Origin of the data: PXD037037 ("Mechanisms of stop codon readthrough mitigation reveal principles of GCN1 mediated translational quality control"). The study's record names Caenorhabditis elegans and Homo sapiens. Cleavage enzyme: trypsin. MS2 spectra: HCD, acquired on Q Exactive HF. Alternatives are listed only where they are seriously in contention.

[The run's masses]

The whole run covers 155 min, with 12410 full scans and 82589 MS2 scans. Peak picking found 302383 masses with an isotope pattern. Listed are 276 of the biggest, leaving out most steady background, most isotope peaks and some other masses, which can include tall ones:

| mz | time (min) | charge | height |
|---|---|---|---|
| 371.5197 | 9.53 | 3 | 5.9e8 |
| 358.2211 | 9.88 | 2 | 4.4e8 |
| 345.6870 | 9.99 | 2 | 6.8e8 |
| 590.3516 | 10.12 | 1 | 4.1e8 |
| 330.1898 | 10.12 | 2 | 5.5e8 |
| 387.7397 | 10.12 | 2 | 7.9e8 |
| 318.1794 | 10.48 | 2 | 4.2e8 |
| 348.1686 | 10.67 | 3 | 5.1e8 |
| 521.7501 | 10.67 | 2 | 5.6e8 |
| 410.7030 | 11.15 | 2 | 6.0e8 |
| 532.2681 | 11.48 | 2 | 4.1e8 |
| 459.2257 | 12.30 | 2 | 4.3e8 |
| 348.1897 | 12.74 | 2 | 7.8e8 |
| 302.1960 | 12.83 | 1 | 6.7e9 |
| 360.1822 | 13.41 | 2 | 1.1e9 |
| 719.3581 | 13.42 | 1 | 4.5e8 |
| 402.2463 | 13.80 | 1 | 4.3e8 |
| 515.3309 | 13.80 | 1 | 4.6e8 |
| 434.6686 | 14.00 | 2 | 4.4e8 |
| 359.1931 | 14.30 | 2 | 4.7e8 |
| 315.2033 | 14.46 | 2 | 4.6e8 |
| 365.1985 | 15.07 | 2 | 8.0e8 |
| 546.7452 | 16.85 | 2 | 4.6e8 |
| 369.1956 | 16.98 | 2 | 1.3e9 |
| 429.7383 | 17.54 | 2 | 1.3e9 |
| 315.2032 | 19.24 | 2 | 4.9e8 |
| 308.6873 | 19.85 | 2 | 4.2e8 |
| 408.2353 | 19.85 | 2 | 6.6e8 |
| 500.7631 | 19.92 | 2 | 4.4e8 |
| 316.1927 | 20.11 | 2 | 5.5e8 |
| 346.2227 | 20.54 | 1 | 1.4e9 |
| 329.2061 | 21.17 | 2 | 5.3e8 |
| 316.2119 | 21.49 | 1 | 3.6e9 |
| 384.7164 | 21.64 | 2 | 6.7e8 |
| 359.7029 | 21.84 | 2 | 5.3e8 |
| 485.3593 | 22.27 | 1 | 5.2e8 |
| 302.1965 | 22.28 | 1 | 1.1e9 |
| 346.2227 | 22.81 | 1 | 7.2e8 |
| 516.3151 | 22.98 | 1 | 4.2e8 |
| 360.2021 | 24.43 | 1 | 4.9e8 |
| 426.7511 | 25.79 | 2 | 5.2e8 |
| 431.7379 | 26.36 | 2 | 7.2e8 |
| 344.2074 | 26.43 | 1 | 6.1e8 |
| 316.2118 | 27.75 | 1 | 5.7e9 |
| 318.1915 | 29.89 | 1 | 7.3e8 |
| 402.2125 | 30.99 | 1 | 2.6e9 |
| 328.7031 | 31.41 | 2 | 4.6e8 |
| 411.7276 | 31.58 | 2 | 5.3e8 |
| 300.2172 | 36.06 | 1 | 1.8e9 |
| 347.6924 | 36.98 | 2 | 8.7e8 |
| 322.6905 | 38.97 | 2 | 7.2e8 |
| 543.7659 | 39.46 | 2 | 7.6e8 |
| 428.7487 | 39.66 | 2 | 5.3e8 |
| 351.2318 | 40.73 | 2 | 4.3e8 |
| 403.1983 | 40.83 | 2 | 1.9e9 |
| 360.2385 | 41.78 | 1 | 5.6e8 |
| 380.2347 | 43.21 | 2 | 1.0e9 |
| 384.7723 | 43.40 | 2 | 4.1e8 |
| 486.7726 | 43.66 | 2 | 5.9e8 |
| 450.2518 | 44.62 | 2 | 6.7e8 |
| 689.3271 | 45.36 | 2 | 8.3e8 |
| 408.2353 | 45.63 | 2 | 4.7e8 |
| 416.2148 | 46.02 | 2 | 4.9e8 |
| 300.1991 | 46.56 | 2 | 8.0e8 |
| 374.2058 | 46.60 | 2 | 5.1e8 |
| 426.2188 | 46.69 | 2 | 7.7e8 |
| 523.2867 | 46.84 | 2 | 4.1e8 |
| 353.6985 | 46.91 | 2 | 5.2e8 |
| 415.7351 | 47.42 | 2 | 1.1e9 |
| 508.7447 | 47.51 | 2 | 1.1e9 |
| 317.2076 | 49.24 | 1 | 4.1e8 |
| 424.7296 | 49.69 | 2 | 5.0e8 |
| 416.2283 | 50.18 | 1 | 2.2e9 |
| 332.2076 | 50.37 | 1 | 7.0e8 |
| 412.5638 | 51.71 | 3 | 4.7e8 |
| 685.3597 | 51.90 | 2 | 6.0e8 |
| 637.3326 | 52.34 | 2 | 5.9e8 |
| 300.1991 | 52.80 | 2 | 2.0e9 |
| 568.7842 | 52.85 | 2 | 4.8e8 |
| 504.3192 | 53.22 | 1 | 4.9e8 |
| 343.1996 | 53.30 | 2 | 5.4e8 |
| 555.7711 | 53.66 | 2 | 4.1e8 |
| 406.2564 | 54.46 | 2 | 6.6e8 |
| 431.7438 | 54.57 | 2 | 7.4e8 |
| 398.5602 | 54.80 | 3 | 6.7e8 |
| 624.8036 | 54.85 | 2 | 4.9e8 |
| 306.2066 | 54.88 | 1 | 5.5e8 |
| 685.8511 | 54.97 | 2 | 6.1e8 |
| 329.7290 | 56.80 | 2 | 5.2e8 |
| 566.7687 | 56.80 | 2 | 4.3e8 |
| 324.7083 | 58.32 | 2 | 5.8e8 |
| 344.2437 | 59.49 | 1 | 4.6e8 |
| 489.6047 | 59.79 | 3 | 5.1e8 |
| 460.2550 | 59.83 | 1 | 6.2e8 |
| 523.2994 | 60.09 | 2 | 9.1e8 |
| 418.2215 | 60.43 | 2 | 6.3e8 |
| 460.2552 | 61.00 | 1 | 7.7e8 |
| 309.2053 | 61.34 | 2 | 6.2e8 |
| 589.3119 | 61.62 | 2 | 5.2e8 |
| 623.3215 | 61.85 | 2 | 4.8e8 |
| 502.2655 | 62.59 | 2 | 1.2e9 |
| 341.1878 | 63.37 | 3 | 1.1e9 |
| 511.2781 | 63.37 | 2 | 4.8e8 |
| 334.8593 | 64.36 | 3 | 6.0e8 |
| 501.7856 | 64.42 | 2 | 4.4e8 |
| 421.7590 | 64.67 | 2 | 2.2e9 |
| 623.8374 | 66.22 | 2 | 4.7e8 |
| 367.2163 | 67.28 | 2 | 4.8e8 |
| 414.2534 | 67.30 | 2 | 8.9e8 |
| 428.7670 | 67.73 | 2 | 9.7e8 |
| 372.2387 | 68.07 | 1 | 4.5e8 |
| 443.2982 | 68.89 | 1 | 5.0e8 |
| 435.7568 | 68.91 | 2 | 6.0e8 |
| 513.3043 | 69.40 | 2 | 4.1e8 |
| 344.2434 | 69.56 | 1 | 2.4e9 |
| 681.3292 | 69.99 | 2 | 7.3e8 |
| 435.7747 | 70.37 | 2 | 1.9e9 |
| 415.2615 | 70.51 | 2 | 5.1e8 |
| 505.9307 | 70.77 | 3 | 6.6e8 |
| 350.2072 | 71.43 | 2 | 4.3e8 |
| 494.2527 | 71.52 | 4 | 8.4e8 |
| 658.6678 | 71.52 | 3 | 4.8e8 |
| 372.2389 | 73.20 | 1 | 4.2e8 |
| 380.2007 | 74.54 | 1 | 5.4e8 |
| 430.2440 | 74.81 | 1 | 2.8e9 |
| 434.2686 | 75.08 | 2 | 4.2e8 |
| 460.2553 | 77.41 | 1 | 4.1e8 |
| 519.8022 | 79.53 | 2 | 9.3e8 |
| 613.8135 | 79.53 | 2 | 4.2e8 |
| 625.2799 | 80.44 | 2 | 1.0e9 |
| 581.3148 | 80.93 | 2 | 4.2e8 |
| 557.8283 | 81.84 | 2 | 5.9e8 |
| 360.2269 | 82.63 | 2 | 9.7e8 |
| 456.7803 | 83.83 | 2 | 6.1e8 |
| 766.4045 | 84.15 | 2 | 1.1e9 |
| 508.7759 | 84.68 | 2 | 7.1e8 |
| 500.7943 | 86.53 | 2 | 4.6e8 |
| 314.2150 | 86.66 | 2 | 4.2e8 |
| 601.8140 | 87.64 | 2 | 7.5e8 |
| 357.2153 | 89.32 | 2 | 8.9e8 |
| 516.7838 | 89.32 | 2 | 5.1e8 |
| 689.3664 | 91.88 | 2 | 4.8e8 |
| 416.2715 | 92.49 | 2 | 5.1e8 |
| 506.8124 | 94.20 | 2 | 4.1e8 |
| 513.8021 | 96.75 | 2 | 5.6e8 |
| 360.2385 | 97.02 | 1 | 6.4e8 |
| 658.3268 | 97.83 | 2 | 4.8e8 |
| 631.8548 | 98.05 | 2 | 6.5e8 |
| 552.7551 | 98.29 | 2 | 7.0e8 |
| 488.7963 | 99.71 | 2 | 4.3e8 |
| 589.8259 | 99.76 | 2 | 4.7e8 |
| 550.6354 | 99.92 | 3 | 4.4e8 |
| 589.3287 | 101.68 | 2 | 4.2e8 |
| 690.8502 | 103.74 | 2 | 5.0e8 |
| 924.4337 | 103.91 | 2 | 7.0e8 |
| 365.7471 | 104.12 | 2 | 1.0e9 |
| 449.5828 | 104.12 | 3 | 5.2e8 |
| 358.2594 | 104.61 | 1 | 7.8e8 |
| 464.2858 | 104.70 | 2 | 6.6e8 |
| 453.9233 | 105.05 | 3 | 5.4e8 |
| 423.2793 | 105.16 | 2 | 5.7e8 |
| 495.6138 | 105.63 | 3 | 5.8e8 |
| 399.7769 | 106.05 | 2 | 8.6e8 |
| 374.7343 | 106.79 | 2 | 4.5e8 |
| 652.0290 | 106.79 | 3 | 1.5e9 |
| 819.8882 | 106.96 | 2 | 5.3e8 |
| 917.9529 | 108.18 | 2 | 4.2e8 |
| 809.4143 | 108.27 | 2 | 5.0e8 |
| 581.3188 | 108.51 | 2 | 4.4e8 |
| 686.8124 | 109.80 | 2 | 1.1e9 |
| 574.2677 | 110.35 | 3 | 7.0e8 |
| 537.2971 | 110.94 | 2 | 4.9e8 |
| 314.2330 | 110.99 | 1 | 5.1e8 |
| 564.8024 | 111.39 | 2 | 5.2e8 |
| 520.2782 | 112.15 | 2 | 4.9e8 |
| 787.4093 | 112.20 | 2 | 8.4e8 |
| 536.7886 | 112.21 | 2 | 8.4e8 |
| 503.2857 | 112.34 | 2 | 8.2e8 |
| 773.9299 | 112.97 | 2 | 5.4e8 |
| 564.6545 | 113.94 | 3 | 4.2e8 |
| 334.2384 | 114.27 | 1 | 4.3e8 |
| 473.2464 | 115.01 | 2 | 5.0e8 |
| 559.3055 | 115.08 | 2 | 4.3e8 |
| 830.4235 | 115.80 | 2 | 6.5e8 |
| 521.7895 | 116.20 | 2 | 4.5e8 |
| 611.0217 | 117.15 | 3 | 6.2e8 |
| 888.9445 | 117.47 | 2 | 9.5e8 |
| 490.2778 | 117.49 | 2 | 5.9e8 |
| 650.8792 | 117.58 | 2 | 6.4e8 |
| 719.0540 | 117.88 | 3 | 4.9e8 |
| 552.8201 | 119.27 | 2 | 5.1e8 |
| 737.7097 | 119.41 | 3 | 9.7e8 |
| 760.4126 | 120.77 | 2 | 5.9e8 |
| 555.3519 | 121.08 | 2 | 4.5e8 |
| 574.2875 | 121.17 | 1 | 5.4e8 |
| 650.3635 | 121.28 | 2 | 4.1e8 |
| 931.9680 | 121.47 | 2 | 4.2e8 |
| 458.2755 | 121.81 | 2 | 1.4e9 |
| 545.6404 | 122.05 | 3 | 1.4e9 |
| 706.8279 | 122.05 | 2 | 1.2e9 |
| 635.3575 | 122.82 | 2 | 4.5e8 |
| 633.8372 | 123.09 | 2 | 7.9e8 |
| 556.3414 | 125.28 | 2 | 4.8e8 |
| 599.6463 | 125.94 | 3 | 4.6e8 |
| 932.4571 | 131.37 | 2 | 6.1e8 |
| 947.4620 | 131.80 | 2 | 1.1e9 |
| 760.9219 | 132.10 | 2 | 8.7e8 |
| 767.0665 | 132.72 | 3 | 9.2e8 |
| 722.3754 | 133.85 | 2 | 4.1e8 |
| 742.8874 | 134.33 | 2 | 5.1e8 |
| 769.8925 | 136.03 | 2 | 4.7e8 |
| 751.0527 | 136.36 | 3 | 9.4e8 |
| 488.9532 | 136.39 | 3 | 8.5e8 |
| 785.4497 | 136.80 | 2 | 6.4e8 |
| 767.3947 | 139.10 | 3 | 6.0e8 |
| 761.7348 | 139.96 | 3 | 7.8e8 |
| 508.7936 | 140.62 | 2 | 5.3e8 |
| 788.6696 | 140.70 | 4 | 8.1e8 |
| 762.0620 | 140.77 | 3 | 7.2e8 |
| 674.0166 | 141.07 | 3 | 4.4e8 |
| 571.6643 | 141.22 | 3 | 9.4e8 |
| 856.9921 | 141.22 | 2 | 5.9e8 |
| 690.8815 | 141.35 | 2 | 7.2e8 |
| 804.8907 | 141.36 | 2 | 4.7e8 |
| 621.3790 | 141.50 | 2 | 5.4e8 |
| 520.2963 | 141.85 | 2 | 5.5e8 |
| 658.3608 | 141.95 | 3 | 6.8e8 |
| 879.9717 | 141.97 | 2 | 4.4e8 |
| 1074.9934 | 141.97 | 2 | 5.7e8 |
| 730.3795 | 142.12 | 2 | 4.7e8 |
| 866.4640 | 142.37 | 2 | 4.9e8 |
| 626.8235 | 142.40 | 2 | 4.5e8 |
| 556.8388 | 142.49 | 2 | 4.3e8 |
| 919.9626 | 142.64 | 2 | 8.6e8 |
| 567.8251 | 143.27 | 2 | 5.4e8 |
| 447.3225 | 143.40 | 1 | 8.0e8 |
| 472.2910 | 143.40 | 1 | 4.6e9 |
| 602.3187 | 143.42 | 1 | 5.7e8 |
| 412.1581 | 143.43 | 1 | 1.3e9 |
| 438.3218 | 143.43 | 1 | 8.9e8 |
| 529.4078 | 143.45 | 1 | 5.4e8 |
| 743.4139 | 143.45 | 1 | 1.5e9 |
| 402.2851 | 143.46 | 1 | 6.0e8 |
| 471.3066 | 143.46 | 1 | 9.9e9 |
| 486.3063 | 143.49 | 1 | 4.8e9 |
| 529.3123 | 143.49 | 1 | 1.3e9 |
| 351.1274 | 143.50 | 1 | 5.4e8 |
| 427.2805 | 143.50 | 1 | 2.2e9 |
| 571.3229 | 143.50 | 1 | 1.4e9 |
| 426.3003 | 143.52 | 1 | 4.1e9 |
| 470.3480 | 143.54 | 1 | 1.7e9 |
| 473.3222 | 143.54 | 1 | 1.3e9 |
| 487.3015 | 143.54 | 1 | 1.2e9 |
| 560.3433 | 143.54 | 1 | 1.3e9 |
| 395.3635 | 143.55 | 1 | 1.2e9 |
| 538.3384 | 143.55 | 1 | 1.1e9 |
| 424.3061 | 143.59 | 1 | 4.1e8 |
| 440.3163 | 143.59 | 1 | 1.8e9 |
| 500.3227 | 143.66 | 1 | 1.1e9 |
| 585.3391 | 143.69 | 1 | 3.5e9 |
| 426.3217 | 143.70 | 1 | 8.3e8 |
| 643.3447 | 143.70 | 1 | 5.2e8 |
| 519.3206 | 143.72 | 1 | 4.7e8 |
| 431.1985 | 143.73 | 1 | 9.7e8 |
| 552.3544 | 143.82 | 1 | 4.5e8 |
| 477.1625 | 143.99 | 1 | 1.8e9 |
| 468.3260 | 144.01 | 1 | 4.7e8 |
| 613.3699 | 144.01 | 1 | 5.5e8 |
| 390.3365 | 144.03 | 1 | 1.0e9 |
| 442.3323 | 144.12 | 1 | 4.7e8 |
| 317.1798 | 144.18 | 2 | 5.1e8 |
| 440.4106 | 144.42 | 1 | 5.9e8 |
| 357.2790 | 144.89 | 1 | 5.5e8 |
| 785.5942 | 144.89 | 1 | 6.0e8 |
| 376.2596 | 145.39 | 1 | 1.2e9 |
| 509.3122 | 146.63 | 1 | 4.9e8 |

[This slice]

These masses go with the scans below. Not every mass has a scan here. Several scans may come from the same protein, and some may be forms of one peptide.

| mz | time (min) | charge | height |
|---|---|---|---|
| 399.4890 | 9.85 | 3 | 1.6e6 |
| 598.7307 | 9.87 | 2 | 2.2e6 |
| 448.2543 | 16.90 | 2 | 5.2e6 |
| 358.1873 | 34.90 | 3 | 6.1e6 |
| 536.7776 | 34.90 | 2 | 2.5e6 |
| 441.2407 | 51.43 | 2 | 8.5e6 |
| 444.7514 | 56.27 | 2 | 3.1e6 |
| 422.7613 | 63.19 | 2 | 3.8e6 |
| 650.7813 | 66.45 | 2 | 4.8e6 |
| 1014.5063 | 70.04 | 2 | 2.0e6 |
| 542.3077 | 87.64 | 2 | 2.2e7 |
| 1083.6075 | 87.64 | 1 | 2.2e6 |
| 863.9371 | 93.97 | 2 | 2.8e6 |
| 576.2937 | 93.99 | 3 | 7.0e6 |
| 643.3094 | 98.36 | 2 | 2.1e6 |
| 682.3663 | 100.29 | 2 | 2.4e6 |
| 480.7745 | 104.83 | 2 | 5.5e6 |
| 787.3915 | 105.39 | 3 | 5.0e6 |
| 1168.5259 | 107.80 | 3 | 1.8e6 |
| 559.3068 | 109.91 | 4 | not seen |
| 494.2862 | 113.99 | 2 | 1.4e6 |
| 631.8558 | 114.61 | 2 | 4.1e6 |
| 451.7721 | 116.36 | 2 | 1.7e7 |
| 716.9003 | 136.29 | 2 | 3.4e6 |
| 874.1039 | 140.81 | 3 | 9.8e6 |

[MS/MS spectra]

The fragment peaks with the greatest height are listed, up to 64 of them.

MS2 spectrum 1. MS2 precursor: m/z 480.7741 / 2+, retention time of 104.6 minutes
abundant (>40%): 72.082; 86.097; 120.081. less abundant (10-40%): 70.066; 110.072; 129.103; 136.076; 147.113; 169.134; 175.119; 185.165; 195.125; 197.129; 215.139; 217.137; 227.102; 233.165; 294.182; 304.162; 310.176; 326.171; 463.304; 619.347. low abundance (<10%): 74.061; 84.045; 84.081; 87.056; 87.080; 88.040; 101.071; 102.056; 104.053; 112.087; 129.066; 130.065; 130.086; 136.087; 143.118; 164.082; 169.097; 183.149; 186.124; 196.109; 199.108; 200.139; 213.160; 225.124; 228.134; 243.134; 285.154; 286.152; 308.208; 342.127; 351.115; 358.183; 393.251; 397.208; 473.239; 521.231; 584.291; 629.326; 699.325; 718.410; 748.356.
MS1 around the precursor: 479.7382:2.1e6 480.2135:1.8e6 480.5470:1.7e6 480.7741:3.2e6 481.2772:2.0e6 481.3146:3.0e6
Sequence: EIVPEVFK
Assignment confidence: 0.98
Protein: Uncharacterized protein (CELE_K08F4.5, Q21354)
Peak assignments: imm(P) (70.07), imm(V) (72.08), imm(E-H2O) (84.05), imm(K-NH3) (84.08), imm(L/I) (86.10), a1+ (102.06), imm(F) (120.08), y1-H2O+ (129.10), y1-NH3+ (130.09), y1+ (147.11), internal VP-CO (169.13), internal IV-CO (185.17), internal VP (197.13), internal PE-CO (199.11), internal IV (213.16), a2+ (215.14), b2-H2O+ (225.12), internal PE (227.10), b2+ (243.13), y2+ (294.18), y5++ (310.18), internal VPE (326.17), y3+ (393.25), internal PEVF (473.24), y5+ (619.35), y6+ (718.41)

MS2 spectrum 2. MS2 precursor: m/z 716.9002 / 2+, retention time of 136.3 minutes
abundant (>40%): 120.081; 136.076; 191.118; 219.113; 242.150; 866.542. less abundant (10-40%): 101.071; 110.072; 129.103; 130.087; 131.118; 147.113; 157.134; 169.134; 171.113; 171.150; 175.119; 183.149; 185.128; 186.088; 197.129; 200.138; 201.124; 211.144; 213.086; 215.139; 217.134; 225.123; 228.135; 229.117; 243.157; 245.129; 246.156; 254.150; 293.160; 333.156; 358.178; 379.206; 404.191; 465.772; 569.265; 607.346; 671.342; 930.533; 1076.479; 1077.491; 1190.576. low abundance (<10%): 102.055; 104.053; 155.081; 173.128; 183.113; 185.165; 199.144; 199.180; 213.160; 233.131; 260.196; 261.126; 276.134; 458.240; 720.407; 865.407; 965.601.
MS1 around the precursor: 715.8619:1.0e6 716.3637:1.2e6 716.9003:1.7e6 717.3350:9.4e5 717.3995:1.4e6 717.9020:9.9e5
Sequence: AFGQVPIM(ox)IEAIK
Assignment confidence: 0.99
Protein: Leucine-rich PPR motif-containing protein, mitochondrial (mma-1, Q17974)
Peak assignments: imm(Q) (101.07), imm(E) (102.06), imm(M) (104.05), imm(F) (120.08), y1-H2O+ (129.10), y1-NH3+ (130.09), y1+ (147.11), a2+ (191.12), b2+ (219.11), y2+ (260.20), b3+ (276.13), internal FGQ (333.16), internal PIM(ox) (358.18), b4+ (404.19), y8++ (465.77), internal PIM(ox)IEA (671.34), y8+ (930.53), y9-CH4SO+ (965.60)

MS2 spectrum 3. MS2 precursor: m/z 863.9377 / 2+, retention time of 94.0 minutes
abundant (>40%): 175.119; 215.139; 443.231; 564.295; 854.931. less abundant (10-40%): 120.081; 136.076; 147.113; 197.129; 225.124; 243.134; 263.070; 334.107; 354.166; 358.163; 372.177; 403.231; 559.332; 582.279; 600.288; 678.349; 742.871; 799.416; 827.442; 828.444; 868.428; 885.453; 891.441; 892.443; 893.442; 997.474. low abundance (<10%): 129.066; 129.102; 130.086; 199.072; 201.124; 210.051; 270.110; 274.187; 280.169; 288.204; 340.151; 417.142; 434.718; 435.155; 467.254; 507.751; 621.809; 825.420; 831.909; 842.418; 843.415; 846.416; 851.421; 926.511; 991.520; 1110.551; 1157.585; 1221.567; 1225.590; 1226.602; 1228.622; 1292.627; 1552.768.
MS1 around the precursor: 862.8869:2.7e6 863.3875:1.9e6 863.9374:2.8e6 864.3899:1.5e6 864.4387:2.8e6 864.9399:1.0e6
Sequence: EIELDIEPNDRVER
Assignment confidence: 0.99
Protein: Ubiquitin-like protein NEDD8 (ned-8, Q93725)
Peak assignments: y1+ (175.12), a2+ (215.14), b2-H2O+ (225.12), b2+ (243.13), internal ELD-H2O (340.15), b3-H2O+ (354.17), internal ELD (358.16), b3+ (372.18), y3+ (403.23), y7-NH3++ (434.72), y7++ (443.23), b4-H2O+ (467.25), y8++ (507.75), y4+ (559.33), y9++ (564.30), b5-H2O+ (582.28), b5+ (600.29), y10++ (621.81), y11++ (678.35), y12++ (742.87), y13++ (799.42), b7+ (842.42), prec-H2O++ (854.93), y7-NH3+ (868.43), y7+ (885.45), y8-NH3+ (997.47), y9-NH3+ (1110.55), y10-NH3+ (1225.59), y10-NH3+ M+1 (1226.60)

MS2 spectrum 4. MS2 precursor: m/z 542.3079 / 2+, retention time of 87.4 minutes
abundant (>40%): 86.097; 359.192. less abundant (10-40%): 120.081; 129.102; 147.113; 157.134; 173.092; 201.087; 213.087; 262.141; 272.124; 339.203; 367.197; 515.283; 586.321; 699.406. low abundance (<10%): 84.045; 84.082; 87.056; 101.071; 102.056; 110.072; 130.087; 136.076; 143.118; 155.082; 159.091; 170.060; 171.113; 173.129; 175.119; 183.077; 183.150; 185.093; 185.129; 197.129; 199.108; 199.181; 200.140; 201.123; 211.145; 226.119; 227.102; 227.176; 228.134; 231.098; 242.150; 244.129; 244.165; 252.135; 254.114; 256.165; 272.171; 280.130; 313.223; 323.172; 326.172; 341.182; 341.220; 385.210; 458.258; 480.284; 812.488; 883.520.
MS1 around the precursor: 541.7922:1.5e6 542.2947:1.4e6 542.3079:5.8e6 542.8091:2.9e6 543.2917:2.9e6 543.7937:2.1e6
Sequence: EAALLAGVPDK
Assignment confidence: 0.99
Protein: Probable 3-ketoacyl-CoA thiolase (hadb-1, P34255)
Peak assignments: imm(E-H2O) (84.05), imm(K-NH3) (84.08), imm(L/I) (86.10), a1+ (102.06), y1-H2O+ (129.10), y1-NH3+ (130.09), y1+ (147.11), internal AL-CO (157.13), a2+ (173.09), b2-H2O+ (183.08), internal PD-CO (185.09), internal AL (185.13), internal VP (197.13), internal LL-CO (199.18), b2+ (201.09), internal PD (213.09), internal LL (227.18), internal AGV (228.13), internal LAG (242.15), a3+ (244.13), b3-H2O+ (254.11), internal AAL (256.17), y2+ (262.14), b3+ (272.12), y3-H2O+ (341.18), internal LAGV (341.22), y3+ (359.19), b4-H2O+ (367.20), b4+ (385.21), y4+ (458.26), b5-H2O+ (480.28), y5+ (515.28), y6+ (586.32), y7+ (699.41), y8+ (812.49), y9+ (883.52)

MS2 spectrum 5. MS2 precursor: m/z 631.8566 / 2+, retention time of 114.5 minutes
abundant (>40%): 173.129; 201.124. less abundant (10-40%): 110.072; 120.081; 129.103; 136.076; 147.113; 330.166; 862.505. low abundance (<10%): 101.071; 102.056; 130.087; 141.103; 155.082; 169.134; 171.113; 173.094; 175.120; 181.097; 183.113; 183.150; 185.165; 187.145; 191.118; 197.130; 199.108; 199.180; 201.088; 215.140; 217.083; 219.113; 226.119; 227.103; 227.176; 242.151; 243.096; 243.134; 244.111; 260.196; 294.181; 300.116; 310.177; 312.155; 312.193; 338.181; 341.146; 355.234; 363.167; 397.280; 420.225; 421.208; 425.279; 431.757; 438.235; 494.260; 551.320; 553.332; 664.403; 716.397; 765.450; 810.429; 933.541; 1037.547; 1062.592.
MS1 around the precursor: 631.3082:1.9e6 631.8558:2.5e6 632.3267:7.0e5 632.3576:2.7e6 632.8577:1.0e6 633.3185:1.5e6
Sequence: SLEAPTLLQYK
Assignment confidence: 0.99
Protein: Phosphatidylinositol glycan, class T (pigt-1, Q19518)
Peak assignments: imm(Q) (101.07), imm(E) (102.06), y1-H2O+ (129.10), y1-NH3+ (130.09), imm(Y) (136.08), y1+ (147.11), internal PT-CO (171.11), internal EA-CO (173.09), a2+ (173.13), internal PT-H2O (181.10), b2-H2O+ (183.11), internal TL-CO (187.15), internal TL-H2O (197.13), internal PT (199.11), internal LL-CO (199.18), internal EA (201.09), b2+ (201.12), internal TL (215.14), internal LL (227.18), internal LQ (242.15), internal LE (243.13), internal PTL-H2O (294.18), y2+ (310.18), b3-H2O+ (312.16), internal PTL (312.19), b3+ (330.17), internal LLQ (355.23), y3-H2O+ (420.23), y3-NH3+ (421.21), internal PTLL (425.28), y7++ (431.76), y3+ (438.24), y4+ (551.32), internal PTLLQ (553.33), y5+ (664.40), internal PTLLQY (716.40), y6+ (765.45), y7+ (862.51), y8+ (933.54), y9+ (1062.59)

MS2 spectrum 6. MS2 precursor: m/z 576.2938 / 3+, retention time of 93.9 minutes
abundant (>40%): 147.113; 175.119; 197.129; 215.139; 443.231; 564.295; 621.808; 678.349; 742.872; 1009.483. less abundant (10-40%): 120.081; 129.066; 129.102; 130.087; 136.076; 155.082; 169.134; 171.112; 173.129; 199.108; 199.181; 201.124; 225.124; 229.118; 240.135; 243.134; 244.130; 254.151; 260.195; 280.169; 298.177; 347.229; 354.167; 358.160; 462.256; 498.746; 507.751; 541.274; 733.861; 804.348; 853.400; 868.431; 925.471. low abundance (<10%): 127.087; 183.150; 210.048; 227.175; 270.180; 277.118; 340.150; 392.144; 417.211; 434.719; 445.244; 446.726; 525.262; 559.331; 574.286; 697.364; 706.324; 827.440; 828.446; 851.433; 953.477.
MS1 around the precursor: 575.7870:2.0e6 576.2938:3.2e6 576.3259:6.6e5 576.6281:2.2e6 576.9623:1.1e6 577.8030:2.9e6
The same neutral mass as scan 3, at another charge and at about the same time. The peaks in common include that scan's y1+, y4+, y7++, y8++, y9++, y10++, y11++ and y12++.
Sequence: EIELDIEPNDRVER
Assignment confidence: 0.99
Protein: Ubiquitin-like protein NEDD8 (ned-8, Q93725)
Peak assignments: y1+ (175.12), internal LD-CO (201.12), a2+ (215.14), b2-H2O+ (225.12), internal LD (229.12), b2+ (243.13), y4++ (280.17), internal ELD-H2O (340.15), b3-H2O+ (354.17), internal ELD (358.16), y7-NH3++ (434.72), y7++ (443.23), y8-H2O++ (498.75), y8++ (507.75), y4+ (559.33), y9++ (564.30), y10++ (621.81), y11++ (678.35), y12-H2O++ (733.86), y12++ (742.87), y7-NH3+ (868.43)

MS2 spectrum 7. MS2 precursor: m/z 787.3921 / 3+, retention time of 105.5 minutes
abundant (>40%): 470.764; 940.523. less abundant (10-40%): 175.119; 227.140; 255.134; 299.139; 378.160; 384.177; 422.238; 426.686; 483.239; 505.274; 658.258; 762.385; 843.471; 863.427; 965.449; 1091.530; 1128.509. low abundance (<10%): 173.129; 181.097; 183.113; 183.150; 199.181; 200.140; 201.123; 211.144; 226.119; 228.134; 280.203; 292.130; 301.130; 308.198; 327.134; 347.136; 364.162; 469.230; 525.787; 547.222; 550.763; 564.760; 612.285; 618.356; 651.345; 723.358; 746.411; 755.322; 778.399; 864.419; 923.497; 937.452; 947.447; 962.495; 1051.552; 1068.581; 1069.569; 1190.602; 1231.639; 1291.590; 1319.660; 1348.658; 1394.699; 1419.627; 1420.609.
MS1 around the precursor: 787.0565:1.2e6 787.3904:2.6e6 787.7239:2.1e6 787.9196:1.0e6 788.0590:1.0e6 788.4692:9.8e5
Sequence: YHN(deam)GGQPPIYYQPPQITQTR selected as M+1
Assignment confidence: 0.85
Protein: Membrane protein BRI3 (CELE_F11G11.5, P91245)
Peak assignments: y1+ (175.12), internal PI-CO (183.15), internal PI (211.14), internal QP (226.12), internal YQ (292.13), internal YY-CO (299.14), b2+ (301.13), internal PPI (308.20), internal YY (327.13), b7++ (378.16), y7++ (422.24), b8++ (426.69), y8++ (470.76), y4+ (505.27), y9-H2O++ (525.79), b10++ (564.76), y5+ (618.36), b6+ (658.26), y6+ (746.41), internal PPIYYQ (762.39), y7+ (843.47), y8-NH3+ (923.50), a9+ (937.45), y8+ (940.52), b9-H2O+ (947.45), b9+ (965.45), y9-NH3+ (1051.55), y9+ (1068.58), b10+ (1128.51), y10+ (1231.64), y11+ (1394.70), b12+ (1419.63)

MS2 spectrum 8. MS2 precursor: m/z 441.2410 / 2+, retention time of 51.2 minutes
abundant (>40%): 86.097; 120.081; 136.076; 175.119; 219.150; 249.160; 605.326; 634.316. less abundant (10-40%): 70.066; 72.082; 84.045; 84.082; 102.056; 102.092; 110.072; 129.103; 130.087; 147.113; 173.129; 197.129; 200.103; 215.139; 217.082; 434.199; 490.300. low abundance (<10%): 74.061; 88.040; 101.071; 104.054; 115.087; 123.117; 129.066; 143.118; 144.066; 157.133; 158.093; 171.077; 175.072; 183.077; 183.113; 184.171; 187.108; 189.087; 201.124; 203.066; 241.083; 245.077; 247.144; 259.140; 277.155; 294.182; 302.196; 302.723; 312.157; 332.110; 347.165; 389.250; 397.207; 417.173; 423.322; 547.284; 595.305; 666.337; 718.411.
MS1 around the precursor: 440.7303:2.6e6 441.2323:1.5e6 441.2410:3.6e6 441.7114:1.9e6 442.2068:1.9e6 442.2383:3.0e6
Sequence: YIDTLTR
Assignment confidence: 0.85
Protein: Beta-galactosidase (bgal-1, Q27526)
Peak assignments: imm(T) (74.06), imm(L/I) (86.10), imm(D) (88.04), imm(Y) (136.08), y1-NH3+ (158.09), y1+ (175.12), a2+ (249.16), b2+ (277.16), y3+ (389.25), y4+ (490.30), y5+ (605.33), y6+ (718.41)

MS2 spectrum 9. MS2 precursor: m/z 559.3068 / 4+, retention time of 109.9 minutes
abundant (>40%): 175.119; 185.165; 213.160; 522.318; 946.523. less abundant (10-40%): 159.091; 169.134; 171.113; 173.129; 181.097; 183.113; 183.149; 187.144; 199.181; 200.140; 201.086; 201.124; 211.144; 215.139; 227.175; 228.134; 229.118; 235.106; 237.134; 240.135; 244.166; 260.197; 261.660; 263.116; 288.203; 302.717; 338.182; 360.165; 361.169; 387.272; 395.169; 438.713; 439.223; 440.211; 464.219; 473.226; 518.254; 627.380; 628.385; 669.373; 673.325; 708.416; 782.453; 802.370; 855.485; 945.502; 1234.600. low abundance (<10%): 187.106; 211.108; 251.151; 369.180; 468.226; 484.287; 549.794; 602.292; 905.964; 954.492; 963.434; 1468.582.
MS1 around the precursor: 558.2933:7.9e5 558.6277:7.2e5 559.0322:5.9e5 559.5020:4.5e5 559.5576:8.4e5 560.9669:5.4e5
Sequence: VILPPTIGHADSSYINASHIK selected as M+1
Assignment confidence: 0.90
Protein: Receptor-type tyrosine-protein phosphatase (clr-1, H2KZM6)
Peak assignments: a2+ (185.17), b2+ (213.16), y2+ (260.20), internal SHI (338.18), y4+ (484.29), y6+ (669.37), y7+ (782.45), y17++ (905.96), y8+ (945.50), y18++ (954.49), y11+ (1234.60)

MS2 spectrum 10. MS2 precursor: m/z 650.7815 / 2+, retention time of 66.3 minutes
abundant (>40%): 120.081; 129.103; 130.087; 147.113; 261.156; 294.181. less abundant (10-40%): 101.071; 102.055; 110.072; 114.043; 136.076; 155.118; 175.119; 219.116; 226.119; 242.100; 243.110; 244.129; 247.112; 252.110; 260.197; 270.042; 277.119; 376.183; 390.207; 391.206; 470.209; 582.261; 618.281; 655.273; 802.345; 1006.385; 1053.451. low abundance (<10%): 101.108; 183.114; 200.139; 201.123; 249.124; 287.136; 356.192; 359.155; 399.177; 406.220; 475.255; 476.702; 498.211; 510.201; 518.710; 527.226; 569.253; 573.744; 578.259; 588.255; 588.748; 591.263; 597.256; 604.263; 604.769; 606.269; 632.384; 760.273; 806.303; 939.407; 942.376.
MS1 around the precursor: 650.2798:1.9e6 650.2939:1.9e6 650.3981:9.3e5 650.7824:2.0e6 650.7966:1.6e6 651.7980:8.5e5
Sequence: unidentified

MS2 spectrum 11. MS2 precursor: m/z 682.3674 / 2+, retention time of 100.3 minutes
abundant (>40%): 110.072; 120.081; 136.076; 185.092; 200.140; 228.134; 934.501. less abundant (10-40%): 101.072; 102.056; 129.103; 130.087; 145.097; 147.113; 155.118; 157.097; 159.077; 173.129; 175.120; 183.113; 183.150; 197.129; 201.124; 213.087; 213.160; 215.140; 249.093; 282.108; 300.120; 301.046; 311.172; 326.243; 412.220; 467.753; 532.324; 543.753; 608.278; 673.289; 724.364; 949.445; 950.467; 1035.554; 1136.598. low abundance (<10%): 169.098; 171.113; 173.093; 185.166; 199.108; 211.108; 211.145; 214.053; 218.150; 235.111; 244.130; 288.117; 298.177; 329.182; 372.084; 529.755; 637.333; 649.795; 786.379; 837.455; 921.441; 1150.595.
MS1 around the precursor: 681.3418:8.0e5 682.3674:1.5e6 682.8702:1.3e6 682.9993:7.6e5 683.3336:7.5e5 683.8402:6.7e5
Sequence: NLTTPLSSNFAAK
Assignment confidence: 0.99
Protein: Receptor-type tyrosine-protein phosphatase (clr-1, H2KZM6)
Peak assignments: imm(F) (120.08), y1-H2O+ (129.10), y1-NH3+ (130.09), y1+ (147.11), a2+ (200.14), y2-NH3+ (201.12), b2-NH3+ (211.11), y2+ (218.15), b2+ (228.13), internal PLS (298.18), b3-H2O+ (311.17), b3+ (329.18), b4-H2O+ (412.22), y9++ (467.75), y6+ (637.33), y7+ (724.36), y8+ (837.46), y9+ (934.50), y10+ (1035.55), y11+ (1136.60)

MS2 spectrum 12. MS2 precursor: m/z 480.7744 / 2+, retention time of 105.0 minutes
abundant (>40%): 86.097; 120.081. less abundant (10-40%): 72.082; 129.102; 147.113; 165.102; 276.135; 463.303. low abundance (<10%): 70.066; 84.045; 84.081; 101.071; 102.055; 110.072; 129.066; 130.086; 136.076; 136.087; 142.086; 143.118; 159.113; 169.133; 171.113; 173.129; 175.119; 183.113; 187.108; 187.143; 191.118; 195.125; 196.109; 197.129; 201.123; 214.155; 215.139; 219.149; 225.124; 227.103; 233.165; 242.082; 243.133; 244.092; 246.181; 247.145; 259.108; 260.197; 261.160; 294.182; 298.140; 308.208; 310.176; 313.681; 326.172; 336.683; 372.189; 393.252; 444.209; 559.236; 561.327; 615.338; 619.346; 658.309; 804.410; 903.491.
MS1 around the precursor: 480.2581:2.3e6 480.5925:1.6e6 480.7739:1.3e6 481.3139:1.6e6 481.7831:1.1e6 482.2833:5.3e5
Same precursor as scan 1 and at about the same time. Recurring here: scan 1's b2+, y1+, y2+, y3+, y5+ and y5++.
Sequence: EIVPEVFK
Assignment confidence: 0.95
Protein: Uncharacterized protein (CELE_K08F4.5, Q21354)
Peak assignments: imm(P) (70.07), imm(V) (72.08), imm(E-H2O) (84.05), imm(K-NH3) (84.08), imm(L/I) (86.10), a1+ (102.06), imm(F) (120.08), y1-H2O+ (129.10), y1-NH3+ (130.09), y1+ (147.11), internal VP-CO (169.13), internal VP (197.13), a2+ (215.14), internal VF-CO (219.15), b2-H2O+ (225.12), internal PE (227.10), b2+ (243.13), internal VF (247.15), y2+ (294.18), y5++ (310.18), internal VPE (326.17), y3+ (393.25), y5+ (619.35)

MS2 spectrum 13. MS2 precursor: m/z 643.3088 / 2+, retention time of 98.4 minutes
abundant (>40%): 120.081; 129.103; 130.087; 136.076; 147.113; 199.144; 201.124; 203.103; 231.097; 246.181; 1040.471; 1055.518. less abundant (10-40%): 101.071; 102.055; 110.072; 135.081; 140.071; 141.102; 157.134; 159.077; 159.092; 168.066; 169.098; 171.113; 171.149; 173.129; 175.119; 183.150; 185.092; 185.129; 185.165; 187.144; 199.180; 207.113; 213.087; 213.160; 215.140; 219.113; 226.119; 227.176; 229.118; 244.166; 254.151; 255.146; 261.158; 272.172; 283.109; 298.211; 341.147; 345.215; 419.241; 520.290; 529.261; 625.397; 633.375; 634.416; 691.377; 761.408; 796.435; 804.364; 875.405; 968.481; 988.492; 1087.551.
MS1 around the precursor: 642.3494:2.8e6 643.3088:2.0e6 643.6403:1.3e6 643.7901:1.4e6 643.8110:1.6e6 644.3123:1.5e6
Sequence: TESGDYLTFPR
Assignment confidence: 0.99
Protein: Phosphatidylinositol glycan, class T (pigt-1, Q19518)
Peak assignments: imm(E) (102.06), imm(F) (120.08), imm(Y) (136.08), y1+ (175.12), a2+ (203.10), b2-H2O+ (213.09), b2+ (231.10), y2-NH3+ (255.15), y2+ (272.17), y3+ (419.24), y4+ (520.29), y5+ (633.38), y6+ (796.44), y8+ (968.48), y9+ (1055.52)
Probable co-eluting peptide: VVVIAADQEWR, 2+, precursor 643.35. Ions: b2+ (199.14), b3+ (298.21), y6+ (804.36), y7+ (875.41), y8+ (988.49), y9+ (1087.55)

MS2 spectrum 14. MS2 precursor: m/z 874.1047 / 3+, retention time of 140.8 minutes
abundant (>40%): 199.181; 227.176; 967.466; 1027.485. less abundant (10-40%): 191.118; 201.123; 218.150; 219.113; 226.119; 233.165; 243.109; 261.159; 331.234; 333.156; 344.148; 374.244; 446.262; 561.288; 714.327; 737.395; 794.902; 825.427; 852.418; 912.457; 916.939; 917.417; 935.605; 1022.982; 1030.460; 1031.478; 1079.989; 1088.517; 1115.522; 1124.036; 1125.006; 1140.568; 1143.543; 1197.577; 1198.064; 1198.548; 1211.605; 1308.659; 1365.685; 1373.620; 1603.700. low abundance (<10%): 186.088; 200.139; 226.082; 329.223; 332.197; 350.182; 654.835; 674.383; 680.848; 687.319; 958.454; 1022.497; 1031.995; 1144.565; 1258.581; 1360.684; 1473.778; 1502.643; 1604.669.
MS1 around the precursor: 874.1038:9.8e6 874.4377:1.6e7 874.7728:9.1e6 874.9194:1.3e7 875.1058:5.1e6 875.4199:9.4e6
Sequence: LLFANQTEDDILC(cam)RQELDDLAK
Assignment confidence: 0.99
Protein: NADH-cytochrome b5 reductase (hpo-19, O16521)
Peak assignments: internal AN (186.09), internal FA-CO (191.12), a2+ (199.18), y2-H2O+ (200.14), y2-NH3+ (201.12), y2+ (218.15), internal FA (219.11), b2+ (227.18), internal LF-CO (233.17), internal NQ (243.11), internal LF (261.16), y3+ (331.23), internal LFA (332.20), internal FAN (333.16), internal DDI (344.15), b3+ (374.24), y4+ (446.26), y5+ (561.29), y6+ (674.38), y11++ (680.85), y12++ (737.40), y13++ (794.90), y14++ (852.42), y15++ (916.94), y16-H2O++ (958.45), y16++ (967.47), y17-H2O++ (1022.50), y17-NH3++ (1022.98), y17++ (1031.48), y18-NH3++ (1079.99), y18++ (1088.52), y19-NH3++ (1115.52), y19++ (1124.04), y20++ (1197.58), y11+ (1360.68), y12+ (1473.78)

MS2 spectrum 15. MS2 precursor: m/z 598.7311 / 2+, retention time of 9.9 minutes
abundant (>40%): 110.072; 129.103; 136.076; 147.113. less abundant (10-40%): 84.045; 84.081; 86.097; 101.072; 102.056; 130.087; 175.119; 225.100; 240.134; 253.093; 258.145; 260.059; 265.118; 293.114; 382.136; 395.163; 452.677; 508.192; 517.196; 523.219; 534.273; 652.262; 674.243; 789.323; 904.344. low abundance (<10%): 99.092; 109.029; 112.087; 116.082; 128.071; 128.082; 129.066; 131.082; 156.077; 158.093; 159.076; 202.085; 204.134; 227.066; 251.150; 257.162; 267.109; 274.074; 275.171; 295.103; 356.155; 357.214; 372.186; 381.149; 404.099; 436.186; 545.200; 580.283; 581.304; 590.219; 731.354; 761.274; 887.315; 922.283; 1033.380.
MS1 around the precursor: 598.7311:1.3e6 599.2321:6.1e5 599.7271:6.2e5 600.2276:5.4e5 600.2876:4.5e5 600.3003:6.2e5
Sequence: YEDHESC(cam)Q(deam)K
Assignment confidence: 0.95
Protein: Eukaryotic translation initiation factor 4E-2 (ife-2, Q21693) (or a close relative)
Peak assignments: imm(E-H2O) (84.05), imm(K-NH3) (84.08), imm(E) (102.06), imm(H) (110.07), y1-H2O+ (129.10), y1-NH3+ (130.09), imm(Y) (136.08), y1+ (147.11), internal DH-CO (225.10), internal DH (253.09), y2-H2O+ (258.15), a2+ (265.12), internal HE (267.11), b2+ (293.11), internal EDH (382.14), y6++ (395.16), y3+ (436.19), y7++ (452.68), y8-H2O++ (508.19), y8++ (517.20), y4+ (523.22), b4+ (545.20), prec-NH3++ (590.22), y5+ (652.26), b5+ (674.24), b6+ (761.27), y6+ (789.32), y7-NH3+ (887.32), y7+ (904.34)

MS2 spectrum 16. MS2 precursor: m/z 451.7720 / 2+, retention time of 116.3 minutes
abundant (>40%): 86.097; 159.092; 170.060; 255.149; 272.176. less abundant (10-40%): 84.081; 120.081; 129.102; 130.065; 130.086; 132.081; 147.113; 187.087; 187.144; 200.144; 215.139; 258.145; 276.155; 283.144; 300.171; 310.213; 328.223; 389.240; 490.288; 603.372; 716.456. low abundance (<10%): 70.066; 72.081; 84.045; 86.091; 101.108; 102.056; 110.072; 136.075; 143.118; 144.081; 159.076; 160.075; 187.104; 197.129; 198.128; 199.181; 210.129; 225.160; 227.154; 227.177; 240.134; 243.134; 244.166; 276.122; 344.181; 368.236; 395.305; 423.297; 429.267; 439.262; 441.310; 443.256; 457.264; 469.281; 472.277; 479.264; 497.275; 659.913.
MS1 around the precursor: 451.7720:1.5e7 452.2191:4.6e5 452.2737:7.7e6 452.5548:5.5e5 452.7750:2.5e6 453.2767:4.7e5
Sequence: WLITIEK
Assignment confidence: 0.99
Protein: Eukaryotic translation initiation factor 4E-2 (ife-2, Q21693)
Peak assignments: imm(E-H2O) (84.05), imm(K-NH3) (84.08), imm(L/I) (86.10), imm(K) (101.11), imm(E) (102.06), y1-H2O+ (129.10), y1-NH3+ (130.09), y1+ (147.11), imm(W) (159.09), internal IT-CO (187.14), internal IT-H2O (197.13), internal LI-CO (199.18), internal IT (215.14), internal LI (227.18), internal IE (243.13), y2-H2O+ (258.15), a2+ (272.18), y2+ (276.16), b2+ (300.17), internal LIT-H2O (310.21), internal LIT (328.22), internal TIE (344.18), y3+ (389.24), internal LITI (441.31), prec-NH3++ (443.26), internal ITIE (457.26), y4-H2O+ (472.28), y4+ (490.29), y5+ (603.37), y6+ (716.46)

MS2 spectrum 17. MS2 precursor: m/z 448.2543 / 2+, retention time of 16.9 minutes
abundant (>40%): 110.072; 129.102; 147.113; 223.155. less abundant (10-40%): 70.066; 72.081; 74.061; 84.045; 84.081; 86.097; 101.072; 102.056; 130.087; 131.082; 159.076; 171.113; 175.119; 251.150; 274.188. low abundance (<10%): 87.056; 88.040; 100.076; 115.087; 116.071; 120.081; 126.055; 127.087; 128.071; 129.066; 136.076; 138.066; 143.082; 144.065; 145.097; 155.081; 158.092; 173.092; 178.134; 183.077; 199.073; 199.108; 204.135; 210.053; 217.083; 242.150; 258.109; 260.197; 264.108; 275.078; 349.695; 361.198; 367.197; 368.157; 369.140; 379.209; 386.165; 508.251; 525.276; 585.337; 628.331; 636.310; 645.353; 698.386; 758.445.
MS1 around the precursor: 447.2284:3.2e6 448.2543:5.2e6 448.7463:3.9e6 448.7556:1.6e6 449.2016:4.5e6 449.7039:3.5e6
Sequence: HIQEQLK
Assignment confidence: 0.99
Protein: Delta(24)-sterol reductase homolog dhcr-24 (dhcr-24, O17397)
Peak assignments: imm(E-H2O) (84.05), imm(K-NH3) (84.08), imm(L/I) (86.10), imm(Q) (101.07), imm(E) (102.06), imm(H) (110.07), y1-H2O+ (129.10), y1-NH3+ (130.09), y1+ (147.11), a2+ (223.16), internal IQ (242.15), b2+ (251.15), internal QE (258.11), y2+ (260.20), b3-H2O+ (361.20), internal QEQ-H2O (368.16), b3+ (379.21), internal QEQ (386.17), b4+ (508.25), y5-NH3+ (628.33), b5+ (636.31), y5+ (645.35), y6+ (758.45)

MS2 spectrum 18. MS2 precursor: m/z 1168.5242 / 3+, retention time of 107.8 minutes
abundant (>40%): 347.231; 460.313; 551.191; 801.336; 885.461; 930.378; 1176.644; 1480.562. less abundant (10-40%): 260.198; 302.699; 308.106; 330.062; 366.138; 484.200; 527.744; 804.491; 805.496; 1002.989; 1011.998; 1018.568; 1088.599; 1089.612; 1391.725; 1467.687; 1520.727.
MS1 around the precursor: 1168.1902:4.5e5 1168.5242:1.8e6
Sequence: FC(cam)GADPRDETSDEPSTSEESQSADVSSAVISIK selected as M+2
Assignment confidence: 0.90
Protein: Trimethylguanosine synthase (tgs-1, Q94013)
Peak assignments: y2+ (260.20), b2+ (308.11), y3+ (347.23), y4+ (460.31), b5+ (551.19), y8+ (804.49), y8+ M+1 (805.50), y20-NH3++ (1002.99), y10+ (1018.57), y11+ (1089.61), y12+ (1176.64), y14+ (1391.73), b13+ (1480.56)

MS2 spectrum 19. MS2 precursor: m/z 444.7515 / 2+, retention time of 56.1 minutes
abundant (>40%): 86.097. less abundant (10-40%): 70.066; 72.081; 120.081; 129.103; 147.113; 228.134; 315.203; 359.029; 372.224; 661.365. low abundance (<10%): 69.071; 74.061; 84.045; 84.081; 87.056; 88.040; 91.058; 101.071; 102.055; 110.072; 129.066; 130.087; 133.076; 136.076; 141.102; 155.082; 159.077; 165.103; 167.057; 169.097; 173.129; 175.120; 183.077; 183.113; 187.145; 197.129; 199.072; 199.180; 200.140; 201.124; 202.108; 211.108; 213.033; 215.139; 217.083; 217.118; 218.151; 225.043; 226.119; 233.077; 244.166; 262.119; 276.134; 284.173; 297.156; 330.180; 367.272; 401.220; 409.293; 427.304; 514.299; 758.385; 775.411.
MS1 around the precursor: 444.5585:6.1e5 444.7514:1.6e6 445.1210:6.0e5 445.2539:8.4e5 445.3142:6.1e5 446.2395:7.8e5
Sequence: INFAAGPAK
Assignment confidence: 0.99
Protein: Probable phosphoserine aminotransferase (F26H9.5, P91856)
Peak assignments: imm(P) (70.07), imm(K-NH3) (84.08), imm(L/I) (86.10), imm(N) (87.06), internal AG-CO (101.07), imm(F) (120.08), internal AG (129.07), y1-H2O+ (129.10), y1-NH3+ (130.09), internal PA-CO (141.10), y1+ (147.11), internal GP (155.08), internal PA (169.10), a2+ (200.14), y2-NH3+ (201.12), b2-NH3+ (211.11), y2+ (218.15), internal AGP (226.12), b2+ (228.13), internal NF (262.12), internal AAGP (297.16), y3+ (315.20), y4+ (372.22), y6+ (514.30), y7+ (661.37), y8-NH3+ (758.39), y8+ (775.41)

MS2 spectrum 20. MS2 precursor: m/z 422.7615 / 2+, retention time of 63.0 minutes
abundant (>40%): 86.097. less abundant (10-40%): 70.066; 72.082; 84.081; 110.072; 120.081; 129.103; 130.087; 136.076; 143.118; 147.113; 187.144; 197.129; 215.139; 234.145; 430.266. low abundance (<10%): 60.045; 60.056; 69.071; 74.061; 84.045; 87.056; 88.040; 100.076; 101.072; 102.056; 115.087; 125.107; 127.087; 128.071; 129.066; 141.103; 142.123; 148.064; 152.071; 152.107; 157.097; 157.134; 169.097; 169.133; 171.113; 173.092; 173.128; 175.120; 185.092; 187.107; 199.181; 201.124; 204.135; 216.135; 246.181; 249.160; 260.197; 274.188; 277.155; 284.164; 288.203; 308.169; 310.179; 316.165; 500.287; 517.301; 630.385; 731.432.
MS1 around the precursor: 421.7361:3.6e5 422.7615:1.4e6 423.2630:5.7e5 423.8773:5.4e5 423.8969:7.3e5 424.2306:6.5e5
Sequence: LTLSPVSK
Assignment confidence: 0.99
Protein: Phosphatidylinositol glycan, class T (pigt-1, Q19518)
Peak assignments: imm(S) (60.05), imm(P) (70.07), imm(V) (72.08), imm(T) (74.06), imm(K-NH3) (84.08), imm(L/I) (86.10), y1-H2O+ (129.10), y1-NH3+ (130.09), y1+ (147.11), internal SP-CO (157.10), internal VS-H2O (169.10), internal LS-CO (173.13), internal SP (185.09), internal VS (187.11), a2+ (187.14), b2-H2O+ (197.13), internal LS (201.12), b2+ (215.14), y2-H2O+ (216.14), y2+ (234.15), y4+ (430.27), y5+ (517.30), y6+ (630.39), y7+ (731.43)

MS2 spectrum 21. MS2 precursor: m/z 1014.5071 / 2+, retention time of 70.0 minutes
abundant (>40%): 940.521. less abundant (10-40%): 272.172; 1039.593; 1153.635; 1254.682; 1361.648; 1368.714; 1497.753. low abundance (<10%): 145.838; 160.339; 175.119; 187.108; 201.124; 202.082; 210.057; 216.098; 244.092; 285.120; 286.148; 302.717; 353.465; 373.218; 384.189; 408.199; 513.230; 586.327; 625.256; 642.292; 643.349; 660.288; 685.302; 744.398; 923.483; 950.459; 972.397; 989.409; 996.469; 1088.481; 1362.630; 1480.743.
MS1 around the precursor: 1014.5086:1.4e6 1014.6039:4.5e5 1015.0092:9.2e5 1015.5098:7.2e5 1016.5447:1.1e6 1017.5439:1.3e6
Sequence: VSNTEENTNVPVTGNVTPR
Assignment confidence: 0.99
Protein: Embryonic mRna (mRNA) Anterior (era-1, O45146)
Peak assignments: y1+ (175.12), b2+ (187.11), internal VT (201.12), internal SN (202.08), internal NT (216.10), internal EN (244.09), y2+ (272.17), y3+ (373.22), b4-H2O+ (384.19), b5-H2O+ (513.23), y5+ (586.33), y6+ (643.35), b6+ (660.29), y7+ (744.40), y9-NH3+ (923.48), y9+ (940.52), b9-NH3+ (972.40), b9+ (989.41), y10+ (1039.59), b10+ (1088.48), y11+ (1153.64), y12+ (1254.68), y13+ (1368.71), y14-NH3+ (1480.74), y14+ (1497.75)

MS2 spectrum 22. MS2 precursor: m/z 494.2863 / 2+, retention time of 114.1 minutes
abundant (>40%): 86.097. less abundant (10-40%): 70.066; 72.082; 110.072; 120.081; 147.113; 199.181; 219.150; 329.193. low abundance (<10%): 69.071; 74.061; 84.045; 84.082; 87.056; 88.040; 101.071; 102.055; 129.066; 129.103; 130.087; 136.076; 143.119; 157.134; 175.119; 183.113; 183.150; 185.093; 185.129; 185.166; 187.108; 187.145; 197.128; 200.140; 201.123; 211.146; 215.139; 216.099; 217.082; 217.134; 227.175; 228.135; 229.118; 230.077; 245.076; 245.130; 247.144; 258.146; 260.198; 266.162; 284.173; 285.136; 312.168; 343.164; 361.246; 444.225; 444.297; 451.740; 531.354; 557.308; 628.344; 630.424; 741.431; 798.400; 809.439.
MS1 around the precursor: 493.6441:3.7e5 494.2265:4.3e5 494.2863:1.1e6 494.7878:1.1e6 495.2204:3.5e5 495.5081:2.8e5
Sequence: FVIALDPGR
Assignment confidence: 0.90
Protein: S1 motif domain-containing protein (CELE_ZK973.1, Q9N4L5)
Peak assignments: imm(P) (70.07), imm(V) (72.08), imm(L/I) (86.10), imm(D) (88.04), imm(F) (120.08), internal IA-CO (157.13), y1+ (175.12), internal IA (185.13), internal LD-CO (201.12), a2+ (219.15), internal LD (229.12), b2+ (247.14), y3-NH3+ (312.17), y3+ (329.19), y4+ (444.23), y5+ (557.31), y6+ (628.34), y7+ (741.43)

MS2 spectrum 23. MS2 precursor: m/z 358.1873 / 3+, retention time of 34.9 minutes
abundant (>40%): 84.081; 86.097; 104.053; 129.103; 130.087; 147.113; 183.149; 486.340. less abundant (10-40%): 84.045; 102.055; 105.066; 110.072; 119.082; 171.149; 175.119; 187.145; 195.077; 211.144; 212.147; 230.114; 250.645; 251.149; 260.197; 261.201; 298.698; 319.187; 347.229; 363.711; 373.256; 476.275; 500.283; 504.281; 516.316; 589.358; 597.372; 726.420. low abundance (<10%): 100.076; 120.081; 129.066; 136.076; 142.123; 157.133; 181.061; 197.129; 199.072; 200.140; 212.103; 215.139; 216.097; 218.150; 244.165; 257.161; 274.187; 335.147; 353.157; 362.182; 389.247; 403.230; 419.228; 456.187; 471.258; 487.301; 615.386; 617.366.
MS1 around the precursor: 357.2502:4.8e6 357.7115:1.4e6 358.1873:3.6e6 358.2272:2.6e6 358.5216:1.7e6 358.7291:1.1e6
Sequence: MSQHLESLK
Assignment confidence: 0.99
Protein: NADH-cytochrome b5 reductase (hpo-19, O16521)
Peak assignments: imm(E-H2O) (84.05), imm(K-NH3) (84.08), imm(L/I) (86.10), imm(E) (102.06), imm(M) (104.05), imm(H) (110.07), y1-H2O+ (129.10), y1-NH3+ (130.09), y1+ (147.11), y2+ (260.20), internal SQH-H2O (335.15), y3+ (347.23), internal SQH (353.16), y6++ (363.71), y7-NH3++ (419.23), y8++ (471.26), y4+ (476.28), y5+ (589.36), y6+ (726.42)

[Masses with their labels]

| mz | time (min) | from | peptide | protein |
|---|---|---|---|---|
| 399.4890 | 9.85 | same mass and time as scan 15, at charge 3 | YEDHESC(cam)Q(deam)K | ife-2 (or a close relative) |
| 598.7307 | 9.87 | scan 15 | YEDHESC(cam)Q(deam)K | ife-2 (or a close relative) |
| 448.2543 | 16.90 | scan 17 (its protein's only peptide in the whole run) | HIQEQLK | dhcr-24 (rests on one peptide) |
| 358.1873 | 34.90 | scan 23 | MSQHLESLK | hpo-19 |
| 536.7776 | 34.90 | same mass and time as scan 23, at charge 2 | MSQHLESLK | hpo-19 |
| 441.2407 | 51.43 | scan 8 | YIDTLTR | bgal-1 |
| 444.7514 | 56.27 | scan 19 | INFAAGPAK | F26H9.5 |
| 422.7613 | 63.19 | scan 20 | LTLSPVSK | pigt-1 |
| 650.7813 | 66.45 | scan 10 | unlabelled | - |
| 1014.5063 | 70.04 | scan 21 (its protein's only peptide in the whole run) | VSNTEENTNVPVTGNVTPR | era-1 (rests on one peptide) |
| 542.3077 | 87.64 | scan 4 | EAALLAGVPDK | hadb-1 |
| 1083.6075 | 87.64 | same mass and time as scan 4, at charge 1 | EAALLAGVPDK | hadb-1 |
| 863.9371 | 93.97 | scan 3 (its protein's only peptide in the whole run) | EIELDIEPNDRVER | ned-8 (rests on one peptide) |
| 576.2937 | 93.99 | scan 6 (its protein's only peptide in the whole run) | EIELDIEPNDRVER | ned-8 (rests on one peptide) |
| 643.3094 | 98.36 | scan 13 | TESGDYLTFPR | pigt-1 |
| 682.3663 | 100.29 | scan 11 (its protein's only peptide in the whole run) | NLTTPLSSNFAAK | clr-1 (rests on one peptide) |
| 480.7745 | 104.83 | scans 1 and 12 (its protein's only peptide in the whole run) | EIVPEVFK | Uncharacterized protein (Q21354) (rests on one peptide) |
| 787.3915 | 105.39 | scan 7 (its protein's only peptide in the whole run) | YHN(deam)GGQPPIYYQPPQITQTR selected as M+1 | Membrane protein BRI3 (P91245) (rests on one peptide) |
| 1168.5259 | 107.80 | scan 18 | FC(cam)GADPRDETSDEPSTSEESQSADVSSAVISIK selected as M+2 | tgs-1 |
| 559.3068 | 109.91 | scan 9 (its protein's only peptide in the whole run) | VILPPTIGHADSSYINASHIK selected as M+1 | clr-1 (rests on one peptide) |
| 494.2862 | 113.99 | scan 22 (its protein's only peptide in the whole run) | FVIALDPGR | S1 motif domain-containing protein (Q9N4L5) (rests on one peptide) |
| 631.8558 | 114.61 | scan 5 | SLEAPTLLQYK | pigt-1 |
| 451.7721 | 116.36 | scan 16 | WLITIEK | ife-2 |
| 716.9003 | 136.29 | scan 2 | AFGQVPIM(ox)IEAIK | mma-1 |
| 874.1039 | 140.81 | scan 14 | LLFANQTEDDILC(cam)RQELDDLAK | hpo-19 |

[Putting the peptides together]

- Scans 5, 13 and 20: 3 peptides of Phosphatidylinositol glycan, class T (pigt-1, Q19518). These scans cover residues 27-34, 53-63 and 374-384 of its 531 residues.
- Scans 9 and 11: 2 peptides of Receptor-type tyrosine-protein phosphatase (clr-1, H2KZM6). These scans cover residues 1145-1157 and 1177-1197 of its 1409 residues.
- Scans 14 and 23: 2 peptides of NADH-cytochrome b5 reductase (hpo-19, O16521). These scans cover residues 135-143 and 214-235 of its 309 residues.
- Scans 15 and 16: 2 peptides of Eukaryotic translation initiation factor 4E-2 (ife-2, Q21693). These scans cover residues 93-99 and 184-192 of its 228 residues. 1 of the peptides could also come from a close relative.